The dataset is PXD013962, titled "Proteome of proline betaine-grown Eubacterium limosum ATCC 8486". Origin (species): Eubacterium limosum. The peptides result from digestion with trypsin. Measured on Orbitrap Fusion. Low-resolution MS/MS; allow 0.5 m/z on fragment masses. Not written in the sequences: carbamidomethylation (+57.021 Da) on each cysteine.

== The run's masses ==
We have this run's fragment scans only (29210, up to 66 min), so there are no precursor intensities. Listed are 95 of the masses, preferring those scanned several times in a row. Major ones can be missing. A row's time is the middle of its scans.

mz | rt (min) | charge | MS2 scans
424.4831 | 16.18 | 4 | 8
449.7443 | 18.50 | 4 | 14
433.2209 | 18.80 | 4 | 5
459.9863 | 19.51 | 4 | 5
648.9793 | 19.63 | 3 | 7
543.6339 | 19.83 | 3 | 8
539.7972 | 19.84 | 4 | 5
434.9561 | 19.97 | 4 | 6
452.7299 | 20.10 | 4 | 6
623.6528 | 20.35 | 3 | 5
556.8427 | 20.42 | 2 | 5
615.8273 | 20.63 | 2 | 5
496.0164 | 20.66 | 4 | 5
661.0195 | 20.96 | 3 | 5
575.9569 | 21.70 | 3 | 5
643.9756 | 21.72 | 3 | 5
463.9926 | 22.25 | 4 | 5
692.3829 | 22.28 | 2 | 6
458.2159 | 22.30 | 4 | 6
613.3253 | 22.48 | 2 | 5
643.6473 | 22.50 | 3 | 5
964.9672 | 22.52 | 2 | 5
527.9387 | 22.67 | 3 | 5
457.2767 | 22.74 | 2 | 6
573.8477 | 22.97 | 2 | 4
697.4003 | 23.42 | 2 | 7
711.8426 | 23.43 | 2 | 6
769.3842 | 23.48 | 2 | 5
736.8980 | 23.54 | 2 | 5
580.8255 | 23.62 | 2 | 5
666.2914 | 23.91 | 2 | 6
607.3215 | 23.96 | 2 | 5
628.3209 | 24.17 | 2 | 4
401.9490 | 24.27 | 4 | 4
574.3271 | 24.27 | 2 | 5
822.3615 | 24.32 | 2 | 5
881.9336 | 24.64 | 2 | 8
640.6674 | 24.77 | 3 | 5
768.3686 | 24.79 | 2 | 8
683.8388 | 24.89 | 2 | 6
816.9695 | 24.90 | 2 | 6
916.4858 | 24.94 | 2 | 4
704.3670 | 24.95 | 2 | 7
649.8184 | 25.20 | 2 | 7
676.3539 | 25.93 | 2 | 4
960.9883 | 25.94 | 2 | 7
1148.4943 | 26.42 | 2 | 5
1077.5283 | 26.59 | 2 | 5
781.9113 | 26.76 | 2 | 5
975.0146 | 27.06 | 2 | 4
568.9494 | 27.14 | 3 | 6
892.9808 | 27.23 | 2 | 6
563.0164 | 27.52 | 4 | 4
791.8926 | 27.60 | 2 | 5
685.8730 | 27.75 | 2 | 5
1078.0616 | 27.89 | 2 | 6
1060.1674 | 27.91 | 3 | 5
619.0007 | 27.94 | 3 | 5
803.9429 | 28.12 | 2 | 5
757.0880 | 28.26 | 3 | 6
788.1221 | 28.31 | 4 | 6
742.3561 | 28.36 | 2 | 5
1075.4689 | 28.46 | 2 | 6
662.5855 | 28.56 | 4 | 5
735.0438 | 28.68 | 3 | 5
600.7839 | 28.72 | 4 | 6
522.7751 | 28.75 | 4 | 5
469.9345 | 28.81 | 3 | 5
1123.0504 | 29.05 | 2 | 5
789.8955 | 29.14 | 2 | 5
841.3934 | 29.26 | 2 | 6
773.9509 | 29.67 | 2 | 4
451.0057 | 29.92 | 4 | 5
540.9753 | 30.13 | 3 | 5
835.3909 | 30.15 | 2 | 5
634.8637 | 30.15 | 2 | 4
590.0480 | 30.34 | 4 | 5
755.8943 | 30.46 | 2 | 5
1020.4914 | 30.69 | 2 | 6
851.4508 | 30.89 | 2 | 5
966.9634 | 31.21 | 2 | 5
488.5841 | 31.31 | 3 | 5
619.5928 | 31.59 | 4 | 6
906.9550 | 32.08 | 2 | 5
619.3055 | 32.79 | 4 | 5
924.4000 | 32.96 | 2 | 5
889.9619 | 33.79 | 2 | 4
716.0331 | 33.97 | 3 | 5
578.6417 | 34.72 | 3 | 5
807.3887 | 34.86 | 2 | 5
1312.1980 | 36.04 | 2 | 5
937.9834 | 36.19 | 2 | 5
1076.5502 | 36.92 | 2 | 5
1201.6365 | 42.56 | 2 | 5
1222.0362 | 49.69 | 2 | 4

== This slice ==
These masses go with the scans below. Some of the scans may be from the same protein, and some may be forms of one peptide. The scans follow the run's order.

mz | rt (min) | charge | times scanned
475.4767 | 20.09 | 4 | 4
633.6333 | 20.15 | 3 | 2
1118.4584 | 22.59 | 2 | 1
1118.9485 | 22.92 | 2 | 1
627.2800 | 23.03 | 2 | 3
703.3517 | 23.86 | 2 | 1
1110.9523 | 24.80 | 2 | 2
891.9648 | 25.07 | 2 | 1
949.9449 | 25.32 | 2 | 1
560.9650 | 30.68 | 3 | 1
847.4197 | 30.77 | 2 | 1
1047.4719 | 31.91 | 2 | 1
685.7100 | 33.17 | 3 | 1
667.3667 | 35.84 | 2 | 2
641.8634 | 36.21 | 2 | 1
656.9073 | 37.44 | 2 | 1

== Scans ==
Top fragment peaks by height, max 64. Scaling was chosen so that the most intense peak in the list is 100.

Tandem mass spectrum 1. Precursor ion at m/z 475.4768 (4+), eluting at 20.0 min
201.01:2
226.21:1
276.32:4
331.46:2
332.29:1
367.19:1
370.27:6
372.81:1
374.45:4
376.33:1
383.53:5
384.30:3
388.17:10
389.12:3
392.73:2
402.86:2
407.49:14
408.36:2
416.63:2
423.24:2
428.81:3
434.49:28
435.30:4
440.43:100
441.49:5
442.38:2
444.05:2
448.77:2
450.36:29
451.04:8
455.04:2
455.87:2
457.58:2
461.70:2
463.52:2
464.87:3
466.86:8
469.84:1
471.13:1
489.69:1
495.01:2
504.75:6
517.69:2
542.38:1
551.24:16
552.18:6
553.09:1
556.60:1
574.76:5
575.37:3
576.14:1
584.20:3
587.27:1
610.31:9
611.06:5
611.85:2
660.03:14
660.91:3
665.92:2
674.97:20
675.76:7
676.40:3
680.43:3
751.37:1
Call: HMILSHHYEAEYGSPK, almost certain
Assigned peaks: 388.17 (y4+) | 551.24 (y5+) | 680.43 (y6+) | 574.76 (b9++) | 610.31 (b10++) | 407.49 (b10+++) | 674.97 (b11++) | 450.36 (b11+++) | 370.27 (y4-H2O+) | 389.12 (y4+ M+1) | 552.18 (y5+ M+1)

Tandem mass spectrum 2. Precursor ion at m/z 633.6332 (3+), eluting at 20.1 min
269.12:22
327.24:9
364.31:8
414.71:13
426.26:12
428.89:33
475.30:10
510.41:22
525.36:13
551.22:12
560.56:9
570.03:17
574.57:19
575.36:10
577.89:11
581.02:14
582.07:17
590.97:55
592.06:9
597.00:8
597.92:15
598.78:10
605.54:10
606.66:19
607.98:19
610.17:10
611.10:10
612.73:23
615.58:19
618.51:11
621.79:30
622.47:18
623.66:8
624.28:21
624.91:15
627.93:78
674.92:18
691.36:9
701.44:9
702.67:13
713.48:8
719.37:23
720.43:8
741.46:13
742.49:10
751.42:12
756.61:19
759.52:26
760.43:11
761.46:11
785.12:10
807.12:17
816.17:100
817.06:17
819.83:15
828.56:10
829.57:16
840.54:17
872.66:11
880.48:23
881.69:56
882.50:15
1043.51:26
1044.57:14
Call: HMILSHHYEAEYGSPK, almost certain
Assigned peaks: 551.22 (y5+) | 751.42 (y7+) | 880.48 (y8+) | 1043.51 (y9+) | 590.97 (y10++) | 759.52 (y13++) | 816.17 (y14++) | 881.69 (y15++) | 269.12 (b2+) | 719.37 (b6+) | 428.89 (b7++) | 510.41 (b8++) | 674.92 (b11++) | 756.61 (b12++) | 785.12 (b13++) | 828.56 (b14++) | 691.36 (a6+) | 627.93 (p-H2O+++) | 720.43 (b6+ M+1) | 1044.57 (y9+ M+1)

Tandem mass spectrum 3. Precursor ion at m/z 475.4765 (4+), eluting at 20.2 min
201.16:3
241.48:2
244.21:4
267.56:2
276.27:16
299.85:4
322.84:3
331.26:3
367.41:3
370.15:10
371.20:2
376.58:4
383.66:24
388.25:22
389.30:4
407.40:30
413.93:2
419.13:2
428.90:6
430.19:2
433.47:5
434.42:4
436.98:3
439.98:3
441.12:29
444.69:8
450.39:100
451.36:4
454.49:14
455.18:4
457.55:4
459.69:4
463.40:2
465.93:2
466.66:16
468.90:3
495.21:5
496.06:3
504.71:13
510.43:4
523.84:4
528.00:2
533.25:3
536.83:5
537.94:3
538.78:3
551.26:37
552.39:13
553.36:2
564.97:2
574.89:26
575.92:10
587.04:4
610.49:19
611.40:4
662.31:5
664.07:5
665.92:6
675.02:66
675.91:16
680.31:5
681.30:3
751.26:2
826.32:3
The same neutral mass as scan 2, in a different charge state and at about the same time. Shared peaks include that scan's b11++, y5+ and y7+.
Call: HMILSHHYEAEYGSPK, almost certain
Assigned peaks: 244.21 (y2+) | 331.26 (y3+) | 388.25 (y4+) | 551.26 (y5+) | 276.27 (y5++) | 680.31 (y6+) | 751.26 (y7+) | 441.12 (y8++) | 495.21 (b4+) | 574.89 (b9++) | 383.66 (b9+++) | 610.49 (b10++) | 407.40 (b10+++) | 675.02 (b11++) | 450.39 (b11+++) | 504.71 (b12+++) | 370.15 (y4-H2O+) | 662.31 (y6-H2O+) | 389.30 (y4+ M+1) | 552.39 (y5+ M+1) | 681.30 (y6+ M+1)

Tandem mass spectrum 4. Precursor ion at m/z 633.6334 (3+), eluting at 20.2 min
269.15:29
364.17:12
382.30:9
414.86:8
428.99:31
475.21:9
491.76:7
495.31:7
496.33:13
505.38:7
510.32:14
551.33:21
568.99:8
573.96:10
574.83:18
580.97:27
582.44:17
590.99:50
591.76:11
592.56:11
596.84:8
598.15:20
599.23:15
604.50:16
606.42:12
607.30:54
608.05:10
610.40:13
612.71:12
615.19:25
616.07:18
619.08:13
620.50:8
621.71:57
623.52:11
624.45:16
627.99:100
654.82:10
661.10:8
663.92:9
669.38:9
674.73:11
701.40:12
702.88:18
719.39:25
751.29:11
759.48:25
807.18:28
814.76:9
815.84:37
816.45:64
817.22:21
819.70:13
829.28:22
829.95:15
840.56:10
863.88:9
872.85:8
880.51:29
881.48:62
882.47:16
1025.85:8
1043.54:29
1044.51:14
The same neutral mass as scan 1, in a different charge state and at about the same time. The peaks in common include scan 1's b9++, b10++ and y5+.
Call: HMILSHHYEAEYGSPK, almost certain
Assigned peaks: 551.33 (y5+) | 880.51 (y8+) | 1043.54 (y9+) | 590.99 (y10++) | 702.88 (y12++) | 759.48 (y13++) | 815.84 (y14++) | 881.48 (y15++) | 269.15 (b2+) | 382.30 (b3+) | 495.31 (b4+) | 719.39 (b6+) | 428.99 (b7++) | 510.32 (b8++) | 574.83 (b9++) | 610.40 (b10++) | 701.40 (b6-H2O+) | 627.99 (p-H2O+++) | 1044.51 (y9+ M+1)

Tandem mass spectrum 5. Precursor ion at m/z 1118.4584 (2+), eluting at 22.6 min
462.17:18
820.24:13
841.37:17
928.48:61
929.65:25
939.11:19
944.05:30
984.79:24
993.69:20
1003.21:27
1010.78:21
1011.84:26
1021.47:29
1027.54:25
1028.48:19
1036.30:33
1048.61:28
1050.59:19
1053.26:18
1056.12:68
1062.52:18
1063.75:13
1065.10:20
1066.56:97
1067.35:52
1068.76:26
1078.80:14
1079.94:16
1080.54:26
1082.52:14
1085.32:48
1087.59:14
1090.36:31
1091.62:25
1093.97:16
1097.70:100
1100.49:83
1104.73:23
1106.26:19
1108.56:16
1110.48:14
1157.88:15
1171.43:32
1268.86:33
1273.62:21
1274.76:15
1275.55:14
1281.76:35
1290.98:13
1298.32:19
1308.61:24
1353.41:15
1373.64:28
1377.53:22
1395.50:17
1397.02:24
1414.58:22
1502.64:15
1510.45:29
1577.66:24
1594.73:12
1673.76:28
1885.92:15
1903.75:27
Call: ITEM[Oxidation]ESDENGSVSDYTEEGK, almost certain
Assigned peaks: 462.17 (y4+) | 841.37 (y7+) | 928.48 (y8+) | 1027.54 (y9+) | 1171.43 (y11+) | 1414.58 (y13+) | 1308.61 (b12+) | 1395.50 (b13+) | 1510.45 (b14+) | 1673.76 (b15+) | 1903.75 (b17+) | 1377.53 (b13-H2O+) | 929.65 (y8+ M+1) | 1028.48 (y9+ M+1)

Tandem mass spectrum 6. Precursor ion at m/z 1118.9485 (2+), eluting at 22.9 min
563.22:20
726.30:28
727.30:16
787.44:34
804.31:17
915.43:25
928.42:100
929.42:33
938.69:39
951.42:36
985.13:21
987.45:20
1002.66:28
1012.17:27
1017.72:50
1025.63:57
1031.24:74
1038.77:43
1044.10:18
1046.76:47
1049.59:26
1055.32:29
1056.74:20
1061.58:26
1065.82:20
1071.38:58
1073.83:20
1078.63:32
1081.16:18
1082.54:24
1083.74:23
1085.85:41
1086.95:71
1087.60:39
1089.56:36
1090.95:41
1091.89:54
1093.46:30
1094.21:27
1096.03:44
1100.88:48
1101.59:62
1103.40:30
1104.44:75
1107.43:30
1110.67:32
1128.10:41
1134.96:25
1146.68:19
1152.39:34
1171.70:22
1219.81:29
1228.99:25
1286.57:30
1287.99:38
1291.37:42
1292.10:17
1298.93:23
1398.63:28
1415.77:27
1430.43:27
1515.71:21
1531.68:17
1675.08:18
Call: ITEM[Oxidation]ESDEN[Deamidated]GSVSDYTEEGK, highly likely
Assigned peaks: 563.22 (y5+) | 726.30 (y6+) | 928.42 (y8+) | 1171.70 (y11+) | 1286.57 (y12+) | 1415.77 (y13+) | 1012.17 (y18++) | 951.42 (b8+) | 1398.63 (y13-NH3+) | 804.31 (b7-H2O+) | 727.30 (y6+ M+1) | 929.42 (y8+ M+1)

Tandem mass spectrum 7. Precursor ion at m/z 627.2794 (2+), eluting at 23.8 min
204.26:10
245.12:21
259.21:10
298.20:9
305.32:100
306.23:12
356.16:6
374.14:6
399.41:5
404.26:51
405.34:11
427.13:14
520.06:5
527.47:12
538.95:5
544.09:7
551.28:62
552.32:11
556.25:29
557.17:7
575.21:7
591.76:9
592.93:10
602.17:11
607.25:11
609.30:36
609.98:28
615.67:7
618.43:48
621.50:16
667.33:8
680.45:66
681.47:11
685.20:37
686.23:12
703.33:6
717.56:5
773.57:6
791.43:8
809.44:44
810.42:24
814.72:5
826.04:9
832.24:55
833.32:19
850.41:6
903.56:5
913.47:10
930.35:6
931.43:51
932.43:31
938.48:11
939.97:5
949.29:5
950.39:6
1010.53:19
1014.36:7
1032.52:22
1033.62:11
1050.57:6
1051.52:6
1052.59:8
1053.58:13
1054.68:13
Call: EADEEEFVTGK, almost certain
Assigned peaks: 204.26 (y2+) | 305.32 (y3+) | 404.26 (y4+) | 551.28 (y5+) | 680.45 (y6+) | 809.44 (y7+) | 938.48 (y8+) | 1053.58 (y9+) | 527.47 (y9++) | 703.33 (b6+) | 850.41 (b7+) | 949.29 (b8+) | 1050.57 (b9+) | 791.43 (y7-H2O+) | 298.20 (b3-H2O+) | 427.13 (b4-H2O+) | 556.25 (b5-H2O+) | 685.20 (b6-H2O+) | 931.43 (b8-H2O+) | 1032.52 (b9-H2O+) | 618.43 (p-H2O++) | 405.34 (y4+ M+1) | 552.32 (y5+ M+1) | 557.17 (b5-H2O+ M+1) | 681.47 (y6+ M+1) | 686.23 (b6-H2O+ M+1) | 810.42 (y7+ M+1) | 932.43 (b8-H2O+ M+1) | 1033.62 (b9-H2O+ M+1)

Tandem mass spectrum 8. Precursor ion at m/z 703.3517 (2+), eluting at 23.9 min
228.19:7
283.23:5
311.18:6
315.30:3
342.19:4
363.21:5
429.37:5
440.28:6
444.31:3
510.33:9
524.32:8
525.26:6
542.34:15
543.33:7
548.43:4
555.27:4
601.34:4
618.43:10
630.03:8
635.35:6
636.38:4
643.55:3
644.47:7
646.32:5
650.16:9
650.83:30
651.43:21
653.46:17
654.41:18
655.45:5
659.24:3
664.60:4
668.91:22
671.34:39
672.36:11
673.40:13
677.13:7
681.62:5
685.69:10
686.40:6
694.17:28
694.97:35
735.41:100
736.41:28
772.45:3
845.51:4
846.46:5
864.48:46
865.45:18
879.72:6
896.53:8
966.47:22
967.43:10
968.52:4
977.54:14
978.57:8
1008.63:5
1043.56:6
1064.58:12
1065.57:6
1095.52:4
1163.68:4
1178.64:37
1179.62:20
Call: VQNSLEPGAFSEK, almost certain
Assigned peaks: 363.21 (y3+) | 510.33 (y4+) | 735.41 (y7+) | 864.48 (y8+) | 977.54 (y9+) | 1064.58 (y10+) | 1178.64 (y11+) | 228.19 (b2+) | 342.19 (b3+) | 429.37 (b4+) | 542.34 (b5+) | 671.34 (b6+) | 896.53 (b9+) | 1043.56 (b10+) | 846.46 (y8-H2O+) | 524.32 (b5-H2O+) | 653.46 (b6-H2O+) | 694.17 (p-H2O++) | 543.33 (b5+ M+1) | 672.36 (b6+ M+1) | 736.41 (y7+ M+1) | 865.45 (y8+ M+1) | 978.57 (y9+ M+1) | 1065.57 (y10+ M+1) | 1179.62 (y11+ M+1)

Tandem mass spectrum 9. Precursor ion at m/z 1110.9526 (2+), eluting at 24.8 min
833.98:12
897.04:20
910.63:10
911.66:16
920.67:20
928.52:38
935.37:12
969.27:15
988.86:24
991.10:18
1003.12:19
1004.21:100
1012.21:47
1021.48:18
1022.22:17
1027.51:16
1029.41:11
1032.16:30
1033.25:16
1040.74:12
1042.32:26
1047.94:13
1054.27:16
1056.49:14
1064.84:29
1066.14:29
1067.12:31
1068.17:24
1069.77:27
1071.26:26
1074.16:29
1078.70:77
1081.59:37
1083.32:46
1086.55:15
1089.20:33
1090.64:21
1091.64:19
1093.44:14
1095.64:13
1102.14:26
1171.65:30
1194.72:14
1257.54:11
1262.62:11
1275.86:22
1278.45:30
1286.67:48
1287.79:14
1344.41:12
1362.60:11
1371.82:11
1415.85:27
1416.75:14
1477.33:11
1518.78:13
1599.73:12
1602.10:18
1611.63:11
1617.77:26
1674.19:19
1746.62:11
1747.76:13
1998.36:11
Against scan 6, the neutral mass is about 15.99 Da lighter. Shared peaks include scan 6's y8+, y11+ and y12+. Shifted by that mass, divided by the ion's charge: scan 6's b8+ to 935.37, y18++ to 1004.21.
Call: ITEMESDEN[Deamidated]GSVSDYTEEGK, highly likely
Assigned peaks: 928.52 (y8+) | 1027.51 (y9+) | 1171.65 (y11+) | 1286.67 (y12+) | 1617.77 (y15+) | 1004.21 (y18++) | 935.37 (b8+) | 1599.73 (y15-H2O+) | 1362.60 (b13-H2O+) | 1102.14 (p-H2O++) | 1287.79 (y12+ M+1)

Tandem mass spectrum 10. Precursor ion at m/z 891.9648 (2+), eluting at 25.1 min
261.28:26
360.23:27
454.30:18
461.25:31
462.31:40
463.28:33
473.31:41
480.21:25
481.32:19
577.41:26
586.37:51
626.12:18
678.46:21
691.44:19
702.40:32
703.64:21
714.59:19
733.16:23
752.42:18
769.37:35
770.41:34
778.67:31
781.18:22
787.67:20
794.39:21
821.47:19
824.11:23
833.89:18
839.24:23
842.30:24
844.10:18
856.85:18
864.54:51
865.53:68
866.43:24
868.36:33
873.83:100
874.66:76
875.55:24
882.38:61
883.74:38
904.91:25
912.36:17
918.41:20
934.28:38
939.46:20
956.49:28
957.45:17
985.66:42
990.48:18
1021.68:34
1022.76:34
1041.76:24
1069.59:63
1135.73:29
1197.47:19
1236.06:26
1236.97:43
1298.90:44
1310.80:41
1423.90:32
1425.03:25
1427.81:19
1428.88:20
Call: GAVQEYNGHLQLIANR, almost certain
Assigned peaks: 360.23 (y3+) | 473.31 (y4+) | 586.37 (y5+) | 714.59 (y6+) | 1021.68 (y9+) | 1135.73 (y10+) | 1298.90 (y11+) | 1427.81 (y12+) | 778.67 (y13++) | 956.49 (b9+) | 1069.59 (b10+) | 1197.47 (b11+) | 1310.80 (b12+) | 1423.90 (b13+) | 939.46 (b9-NH3+) | 957.45 (b9+ M+1) | 1425.03 (b13+ M+1) | 1428.88 (y12+ M+1)

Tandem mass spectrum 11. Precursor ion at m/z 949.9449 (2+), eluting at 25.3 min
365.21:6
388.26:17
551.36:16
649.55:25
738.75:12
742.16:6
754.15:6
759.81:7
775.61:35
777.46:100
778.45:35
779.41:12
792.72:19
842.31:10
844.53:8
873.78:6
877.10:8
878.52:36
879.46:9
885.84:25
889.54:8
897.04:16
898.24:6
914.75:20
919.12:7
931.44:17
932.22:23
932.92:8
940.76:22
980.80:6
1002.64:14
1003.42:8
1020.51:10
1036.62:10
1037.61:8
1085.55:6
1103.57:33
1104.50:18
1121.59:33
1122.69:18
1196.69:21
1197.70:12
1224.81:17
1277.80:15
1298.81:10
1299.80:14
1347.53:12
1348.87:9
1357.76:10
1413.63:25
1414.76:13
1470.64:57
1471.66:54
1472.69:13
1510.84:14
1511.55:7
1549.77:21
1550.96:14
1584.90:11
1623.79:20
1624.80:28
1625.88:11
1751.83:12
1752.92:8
Call: GASVLGGCCGTTPEYIQK isolated at M+1, highly likely
Assigned peaks: 388.26 (y3+) | 551.36 (y4+) | 777.46 (y6+) | 878.52 (y7+) | 1036.62 (y9+) | 1196.69 (y10+) | 1413.63 (y12+) | 1470.64 (y13+) | 1020.51 (b11+) | 1121.59 (b12+) | 1347.53 (b14+) | 1623.79 (b16+) | 1751.83 (b17+) | 1103.57 (b12-H2O+) | 940.76 (p-H2O++) | 778.45 (y6+ M+1) | 879.46 (y7+ M+1) | 1037.61 (y9+ M+1) | 1104.50 (b12-H2O+ M+1) | 1122.69 (b12+ M+1) | 1197.70 (y10+ M+1) | 1414.76 (y12+ M+1) | 1471.66 (y13+ M+1) | 1752.92 (b17+ M+1)

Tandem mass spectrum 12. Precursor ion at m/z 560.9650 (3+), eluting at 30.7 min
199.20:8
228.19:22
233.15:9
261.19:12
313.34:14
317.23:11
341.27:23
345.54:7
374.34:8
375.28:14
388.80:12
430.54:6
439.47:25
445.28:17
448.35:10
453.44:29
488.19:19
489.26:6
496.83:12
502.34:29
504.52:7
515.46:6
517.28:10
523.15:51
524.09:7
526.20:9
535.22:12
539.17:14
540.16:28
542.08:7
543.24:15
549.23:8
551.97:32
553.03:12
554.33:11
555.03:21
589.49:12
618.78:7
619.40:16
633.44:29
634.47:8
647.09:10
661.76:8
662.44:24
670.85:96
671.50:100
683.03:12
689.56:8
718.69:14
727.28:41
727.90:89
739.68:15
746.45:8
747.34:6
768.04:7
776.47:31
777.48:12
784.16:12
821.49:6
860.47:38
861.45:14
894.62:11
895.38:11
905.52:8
Call: GGLLYHTYSMLQIGK, almost certain
Assigned peaks: 317.23 (y3+) | 445.28 (y4+) | 689.56 (y6+) | 345.54 (y6++) | 776.47 (y7+) | 388.80 (y7++) | 589.49 (y10++) | 670.85 (y11++) | 727.28 (y12++) | 784.16 (y13++) | 523.15 (y13+++) | 542.08 (y14+++) | 228.19 (b3+) | 341.27 (b4+) | 504.52 (b5+) | 905.52 (b8+) | 453.44 (b8++) | 496.83 (b9++) | 618.78 (b11++) | 683.03 (b12++) | 739.68 (b13++) | 768.04 (b14++) | 555.03 (p-H2O+++) | 777.48 (y7+ M+1)

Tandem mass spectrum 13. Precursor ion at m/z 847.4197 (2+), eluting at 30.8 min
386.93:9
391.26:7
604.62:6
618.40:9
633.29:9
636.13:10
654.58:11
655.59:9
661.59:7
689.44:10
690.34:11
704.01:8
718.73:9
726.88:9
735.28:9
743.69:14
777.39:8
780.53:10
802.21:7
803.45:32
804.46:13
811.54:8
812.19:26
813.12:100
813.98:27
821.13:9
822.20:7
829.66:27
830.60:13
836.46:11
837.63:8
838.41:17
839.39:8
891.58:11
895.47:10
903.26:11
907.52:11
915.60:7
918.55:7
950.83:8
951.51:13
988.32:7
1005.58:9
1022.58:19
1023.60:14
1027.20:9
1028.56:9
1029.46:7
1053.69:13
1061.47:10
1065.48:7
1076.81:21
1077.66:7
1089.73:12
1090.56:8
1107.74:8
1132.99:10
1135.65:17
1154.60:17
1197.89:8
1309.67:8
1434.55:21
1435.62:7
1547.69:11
Call: EINTTIDAFANEDIK, almost certain
Assigned peaks: 618.40 (y5+) | 689.44 (y6+) | 836.46 (y7+) | 907.52 (y8+) | 1022.58 (y9+) | 1135.65 (y10+) | 1005.58 (b9+) | 1434.55 (b13+) | 1547.69 (b14+) | 838.41 (p-H2O++) | 837.63 (y7+ M+1) | 1023.60 (y9+ M+1) | 1435.62 (b13+ M+1)

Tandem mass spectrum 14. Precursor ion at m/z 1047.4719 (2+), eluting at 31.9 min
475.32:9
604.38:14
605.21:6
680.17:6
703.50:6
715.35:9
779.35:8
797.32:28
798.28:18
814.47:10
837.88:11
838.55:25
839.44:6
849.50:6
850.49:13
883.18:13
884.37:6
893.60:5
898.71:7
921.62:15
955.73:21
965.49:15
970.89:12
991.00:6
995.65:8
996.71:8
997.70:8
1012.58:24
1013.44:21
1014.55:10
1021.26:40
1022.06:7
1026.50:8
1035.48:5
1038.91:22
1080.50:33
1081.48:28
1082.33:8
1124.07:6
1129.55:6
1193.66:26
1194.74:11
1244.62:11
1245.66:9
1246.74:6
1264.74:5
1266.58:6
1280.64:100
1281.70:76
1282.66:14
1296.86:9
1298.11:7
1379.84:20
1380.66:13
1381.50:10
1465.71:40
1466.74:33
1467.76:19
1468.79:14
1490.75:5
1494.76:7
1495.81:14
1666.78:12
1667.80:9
Call: LANEGDDVSIDDFVECAPK, almost certain
Assigned peaks: 475.32 (y4+) | 604.38 (y5+) | 703.50 (y6+) | 850.49 (y7+) | 965.49 (y8+) | 1080.50 (y9+) | 1193.66 (y10+) | 1280.64 (y11+) | 1379.84 (y12+) | 1494.76 (y13+) | 1666.78 (y15+) | 898.71 (y16++) | 955.73 (y17++) | 991.00 (y18++) | 715.35 (b7+) | 814.47 (b8+) | 1014.55 (b10+) | 1129.55 (b11+) | 1244.62 (b12+) | 1490.75 (b14+) | 797.32 (b8-NH3+) | 605.21 (y5+ M+1) | 798.28 (b8-NH3+ M+1) | 1081.48 (y9+ M+1) | 1194.74 (y10+ M+1) | 1245.66 (b12+ M+1) | 1281.70 (y11+ M+1) | 1380.66 (y12+ M+1) | 1667.80 (y15+ M+1)

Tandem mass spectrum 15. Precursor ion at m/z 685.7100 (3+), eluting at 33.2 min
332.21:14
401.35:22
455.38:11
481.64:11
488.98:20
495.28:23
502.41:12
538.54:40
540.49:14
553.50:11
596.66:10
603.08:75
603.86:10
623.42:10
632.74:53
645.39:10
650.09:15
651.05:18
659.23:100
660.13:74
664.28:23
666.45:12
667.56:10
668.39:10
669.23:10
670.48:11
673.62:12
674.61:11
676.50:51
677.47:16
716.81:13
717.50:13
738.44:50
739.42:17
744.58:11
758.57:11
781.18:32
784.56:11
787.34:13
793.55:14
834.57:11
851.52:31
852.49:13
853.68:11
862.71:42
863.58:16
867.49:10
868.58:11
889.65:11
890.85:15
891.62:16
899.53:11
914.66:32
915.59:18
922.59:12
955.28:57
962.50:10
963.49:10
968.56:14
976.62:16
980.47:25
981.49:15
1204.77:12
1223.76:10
Call: LLGHIVTEIVEIDQYGQK, almost certain
Assigned peaks: 332.21 (y3+) | 495.28 (y4+) | 623.42 (y5+) | 738.44 (y6+) | 851.52 (y7+) | 980.47 (y8+) | 540.49 (y9++) | 976.62 (b9+) | 488.98 (b9++) | 538.54 (b10++) | 1204.77 (b11+) | 603.08 (b11++) | 659.23 (b12++) | 781.18 (b14++) | 862.71 (b15++) | 955.28 (b17++) | 963.49 (y8-NH3+) | 739.42 (y6+ M+1) | 852.49 (y7+ M+1) | 981.49 (y8+ M+1)

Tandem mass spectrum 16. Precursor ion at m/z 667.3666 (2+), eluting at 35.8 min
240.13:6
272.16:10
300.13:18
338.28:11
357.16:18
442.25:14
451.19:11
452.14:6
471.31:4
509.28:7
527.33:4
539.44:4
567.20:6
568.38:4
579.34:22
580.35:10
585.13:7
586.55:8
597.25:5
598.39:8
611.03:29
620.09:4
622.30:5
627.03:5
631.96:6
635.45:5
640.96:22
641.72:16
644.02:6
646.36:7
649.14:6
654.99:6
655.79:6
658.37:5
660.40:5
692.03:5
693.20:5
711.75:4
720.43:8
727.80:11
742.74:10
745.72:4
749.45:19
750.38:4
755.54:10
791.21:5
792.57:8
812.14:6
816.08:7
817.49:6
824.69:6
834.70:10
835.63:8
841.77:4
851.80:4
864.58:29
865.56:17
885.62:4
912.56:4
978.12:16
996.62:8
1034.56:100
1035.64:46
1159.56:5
Call: IWGLDGIQLYR, almost certain
Assigned peaks: 338.28 (y2+) | 451.19 (y3+) | 579.34 (y4+) | 749.45 (y6+) | 864.58 (y7+) | 1034.56 (y9+) | 611.03 (y10++) | 300.13 (b2+) | 357.16 (b3+) | 585.13 (b5+) | 755.54 (b7+) | 996.62 (b9+) | 1159.56 (b10+) | 567.20 (b5-H2O+) | 272.16 (a2+) | 442.25 (a4+) | 658.37 (p-H2O++) | 580.35 (y4+ M+1) | 750.38 (y6+ M+1) | 1035.64 (y9+ M+1)

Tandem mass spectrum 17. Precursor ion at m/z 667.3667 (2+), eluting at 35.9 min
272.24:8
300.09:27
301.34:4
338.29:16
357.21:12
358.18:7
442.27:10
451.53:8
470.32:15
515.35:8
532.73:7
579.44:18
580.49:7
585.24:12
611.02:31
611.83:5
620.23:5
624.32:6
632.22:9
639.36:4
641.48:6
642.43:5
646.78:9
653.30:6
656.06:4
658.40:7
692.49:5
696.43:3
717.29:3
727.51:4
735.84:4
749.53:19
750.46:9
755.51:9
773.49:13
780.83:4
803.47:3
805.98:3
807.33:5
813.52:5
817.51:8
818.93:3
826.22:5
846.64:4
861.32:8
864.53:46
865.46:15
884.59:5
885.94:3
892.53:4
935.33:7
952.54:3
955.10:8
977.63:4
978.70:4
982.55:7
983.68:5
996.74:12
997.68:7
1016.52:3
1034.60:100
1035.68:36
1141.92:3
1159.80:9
Same precursor as scan 16 and at about the same time. The peaks in common include that scan's b10+, y2+, y3+, y4+, y6+, y7+, y9+ and y10++.
Call: IWGLDGIQLYR, almost certain
Assigned peaks: 338.29 (y2+) | 451.53 (y3+) | 579.44 (y4+) | 692.49 (y5+) | 749.53 (y6+) | 864.53 (y7+) | 977.63 (y8+) | 1034.60 (y9+) | 611.02 (y10++) | 300.09 (b2+) | 357.21 (b3+) | 470.32 (b4+) | 585.24 (b5+) | 755.51 (b7+) | 996.74 (b9+) | 1159.80 (b10+) | 846.64 (y7-H2O+) | 624.32 (b6-H2O+) | 978.70 (b9-H2O+) | 272.24 (a2+) | 442.27 (a4+) | 727.51 (a7+) | 580.49 (y4+ M+1) | 750.46 (y6+ M+1) | 997.68 (b9+ M+1) | 1035.68 (y9+ M+1)

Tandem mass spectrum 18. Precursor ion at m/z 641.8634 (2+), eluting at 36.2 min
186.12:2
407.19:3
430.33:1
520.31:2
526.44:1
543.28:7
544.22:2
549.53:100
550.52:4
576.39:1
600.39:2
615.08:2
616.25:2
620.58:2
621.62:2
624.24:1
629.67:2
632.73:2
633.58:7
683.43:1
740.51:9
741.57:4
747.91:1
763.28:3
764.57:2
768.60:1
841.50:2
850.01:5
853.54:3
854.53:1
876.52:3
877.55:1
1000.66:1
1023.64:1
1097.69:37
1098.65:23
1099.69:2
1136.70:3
Call: GQPFLGYLFIK, almost certain
Assigned peaks: 407.19 (y3+) | 740.51 (y6+) | 853.54 (y7+) | 1097.69 (y9+) | 549.53 (y9++) | 186.12 (b2+) | 543.28 (b5+) | 600.39 (b6+) | 763.28 (b7+) | 876.52 (b8+) | 1136.70 (b10+) | 544.22 (b5+ M+1) | 741.57 (y6+ M+1) | 854.53 (y7+ M+1) | 877.55 (b8+ M+1) | 1098.65 (y9+ M+1)

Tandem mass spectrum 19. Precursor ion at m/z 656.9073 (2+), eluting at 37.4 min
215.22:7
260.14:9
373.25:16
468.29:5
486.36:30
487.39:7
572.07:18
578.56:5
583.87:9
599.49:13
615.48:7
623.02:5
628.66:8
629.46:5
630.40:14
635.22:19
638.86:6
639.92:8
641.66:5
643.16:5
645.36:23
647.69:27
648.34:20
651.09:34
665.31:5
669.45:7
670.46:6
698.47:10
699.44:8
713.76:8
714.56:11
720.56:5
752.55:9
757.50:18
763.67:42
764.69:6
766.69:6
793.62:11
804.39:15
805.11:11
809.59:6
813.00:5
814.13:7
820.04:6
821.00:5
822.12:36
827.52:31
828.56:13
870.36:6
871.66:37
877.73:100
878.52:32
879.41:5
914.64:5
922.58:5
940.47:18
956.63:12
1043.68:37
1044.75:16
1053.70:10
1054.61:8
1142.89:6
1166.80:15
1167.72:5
Call: LGVSEEVLLLLK, almost certain
Assigned peaks: 260.14 (y2+) | 373.25 (y3+) | 599.49 (y5+) | 698.47 (y6+) | 956.63 (y8+) | 1043.68 (y9+) | 1142.89 (y10+) | 572.07 (y10++) | 615.48 (b6+) | 714.56 (b7+) | 940.47 (b9+) | 1053.70 (b10+) | 1166.80 (b11+) | 468.29 (b5-H2O+) | 922.58 (b9-H2O+) | 486.36 (y4+ or b5+) | 827.52 (y7+ or b8+) | 647.69 (p-H2O++) | 1044.75 (y9+ M+1) | 1054.61 (b10+ M+1) | 1167.72 (b11+ M+1)

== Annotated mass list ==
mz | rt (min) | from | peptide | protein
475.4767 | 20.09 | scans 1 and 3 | HMILSHHYEAEYGSPK | HD domain-containing protein (A0ABT5UTZ4)
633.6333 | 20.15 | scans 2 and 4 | HMILSHHYEAEYGSPK | HD domain-containing protein (A0ABT5UTZ4)
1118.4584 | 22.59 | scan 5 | ITEM[Oxidation]ESDENGSVSDYTEEGK | HD domain-containing protein (A0ABT5UTZ4)
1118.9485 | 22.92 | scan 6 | ITEM[Oxidation]ESDEN[Deamidated]GSVSDYTEEGK | HD domain-containing protein (A0ABT5UTZ4)
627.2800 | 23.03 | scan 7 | EADEEEFVTGK | HD domain-containing protein (A0ABT5UTZ4)
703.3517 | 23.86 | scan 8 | VQNSLEPGAFSEK | HD domain-containing protein (A0ABT5UTZ4)
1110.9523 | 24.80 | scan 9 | ITEMESDEN[Deamidated]GSVSDYTEEGK | HD domain-containing protein (A0ABT5UTZ4)
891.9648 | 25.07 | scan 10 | GAVQEYNGHLQLIANR | HD domain-containing protein (A0ABT5UTZ4)
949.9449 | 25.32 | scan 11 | GASVLGGCCGTTPEYIQK isolated at M+1 | -
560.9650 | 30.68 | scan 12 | GGLLYHTYSMLQIGK | HD domain-containing protein (A0ABT5UTZ4)
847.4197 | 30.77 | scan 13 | EINTTIDAFANEDIK | HD domain-containing protein (A0ABT5UTZ4)
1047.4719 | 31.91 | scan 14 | LANEGDDVSIDDFVECAPK | HD domain-containing protein (A0ABT5UTZ4)
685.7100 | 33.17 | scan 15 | LLGHIVTEIVEIDQYGQK | HD domain-containing protein (A0ABT5UTZ4)
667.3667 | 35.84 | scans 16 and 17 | IWGLDGIQLYR | HD domain-containing protein (A0ABT5UTZ4)
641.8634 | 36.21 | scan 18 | GQPFLGYLFIK | HD domain-containing protein (A0ABT5UTZ4)
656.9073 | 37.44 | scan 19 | LGVSEEVLLLLK | HD domain-containing protein (A0ABT5UTZ4)

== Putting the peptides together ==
- Scans 1, 2, 3, 4, 5, 6, 7, 8, 9, 10, 12, 13, 14, 15, 16, 17, 18 and 19: 12 peptides of HD domain-containing protein (PTZ04_19400, A0ABT5UTZ4). These scans cover residues 9-19, 54-64, 70-85, 88-106, 114-128, 157-171, 197-262 and 288-311 of its 314 residues.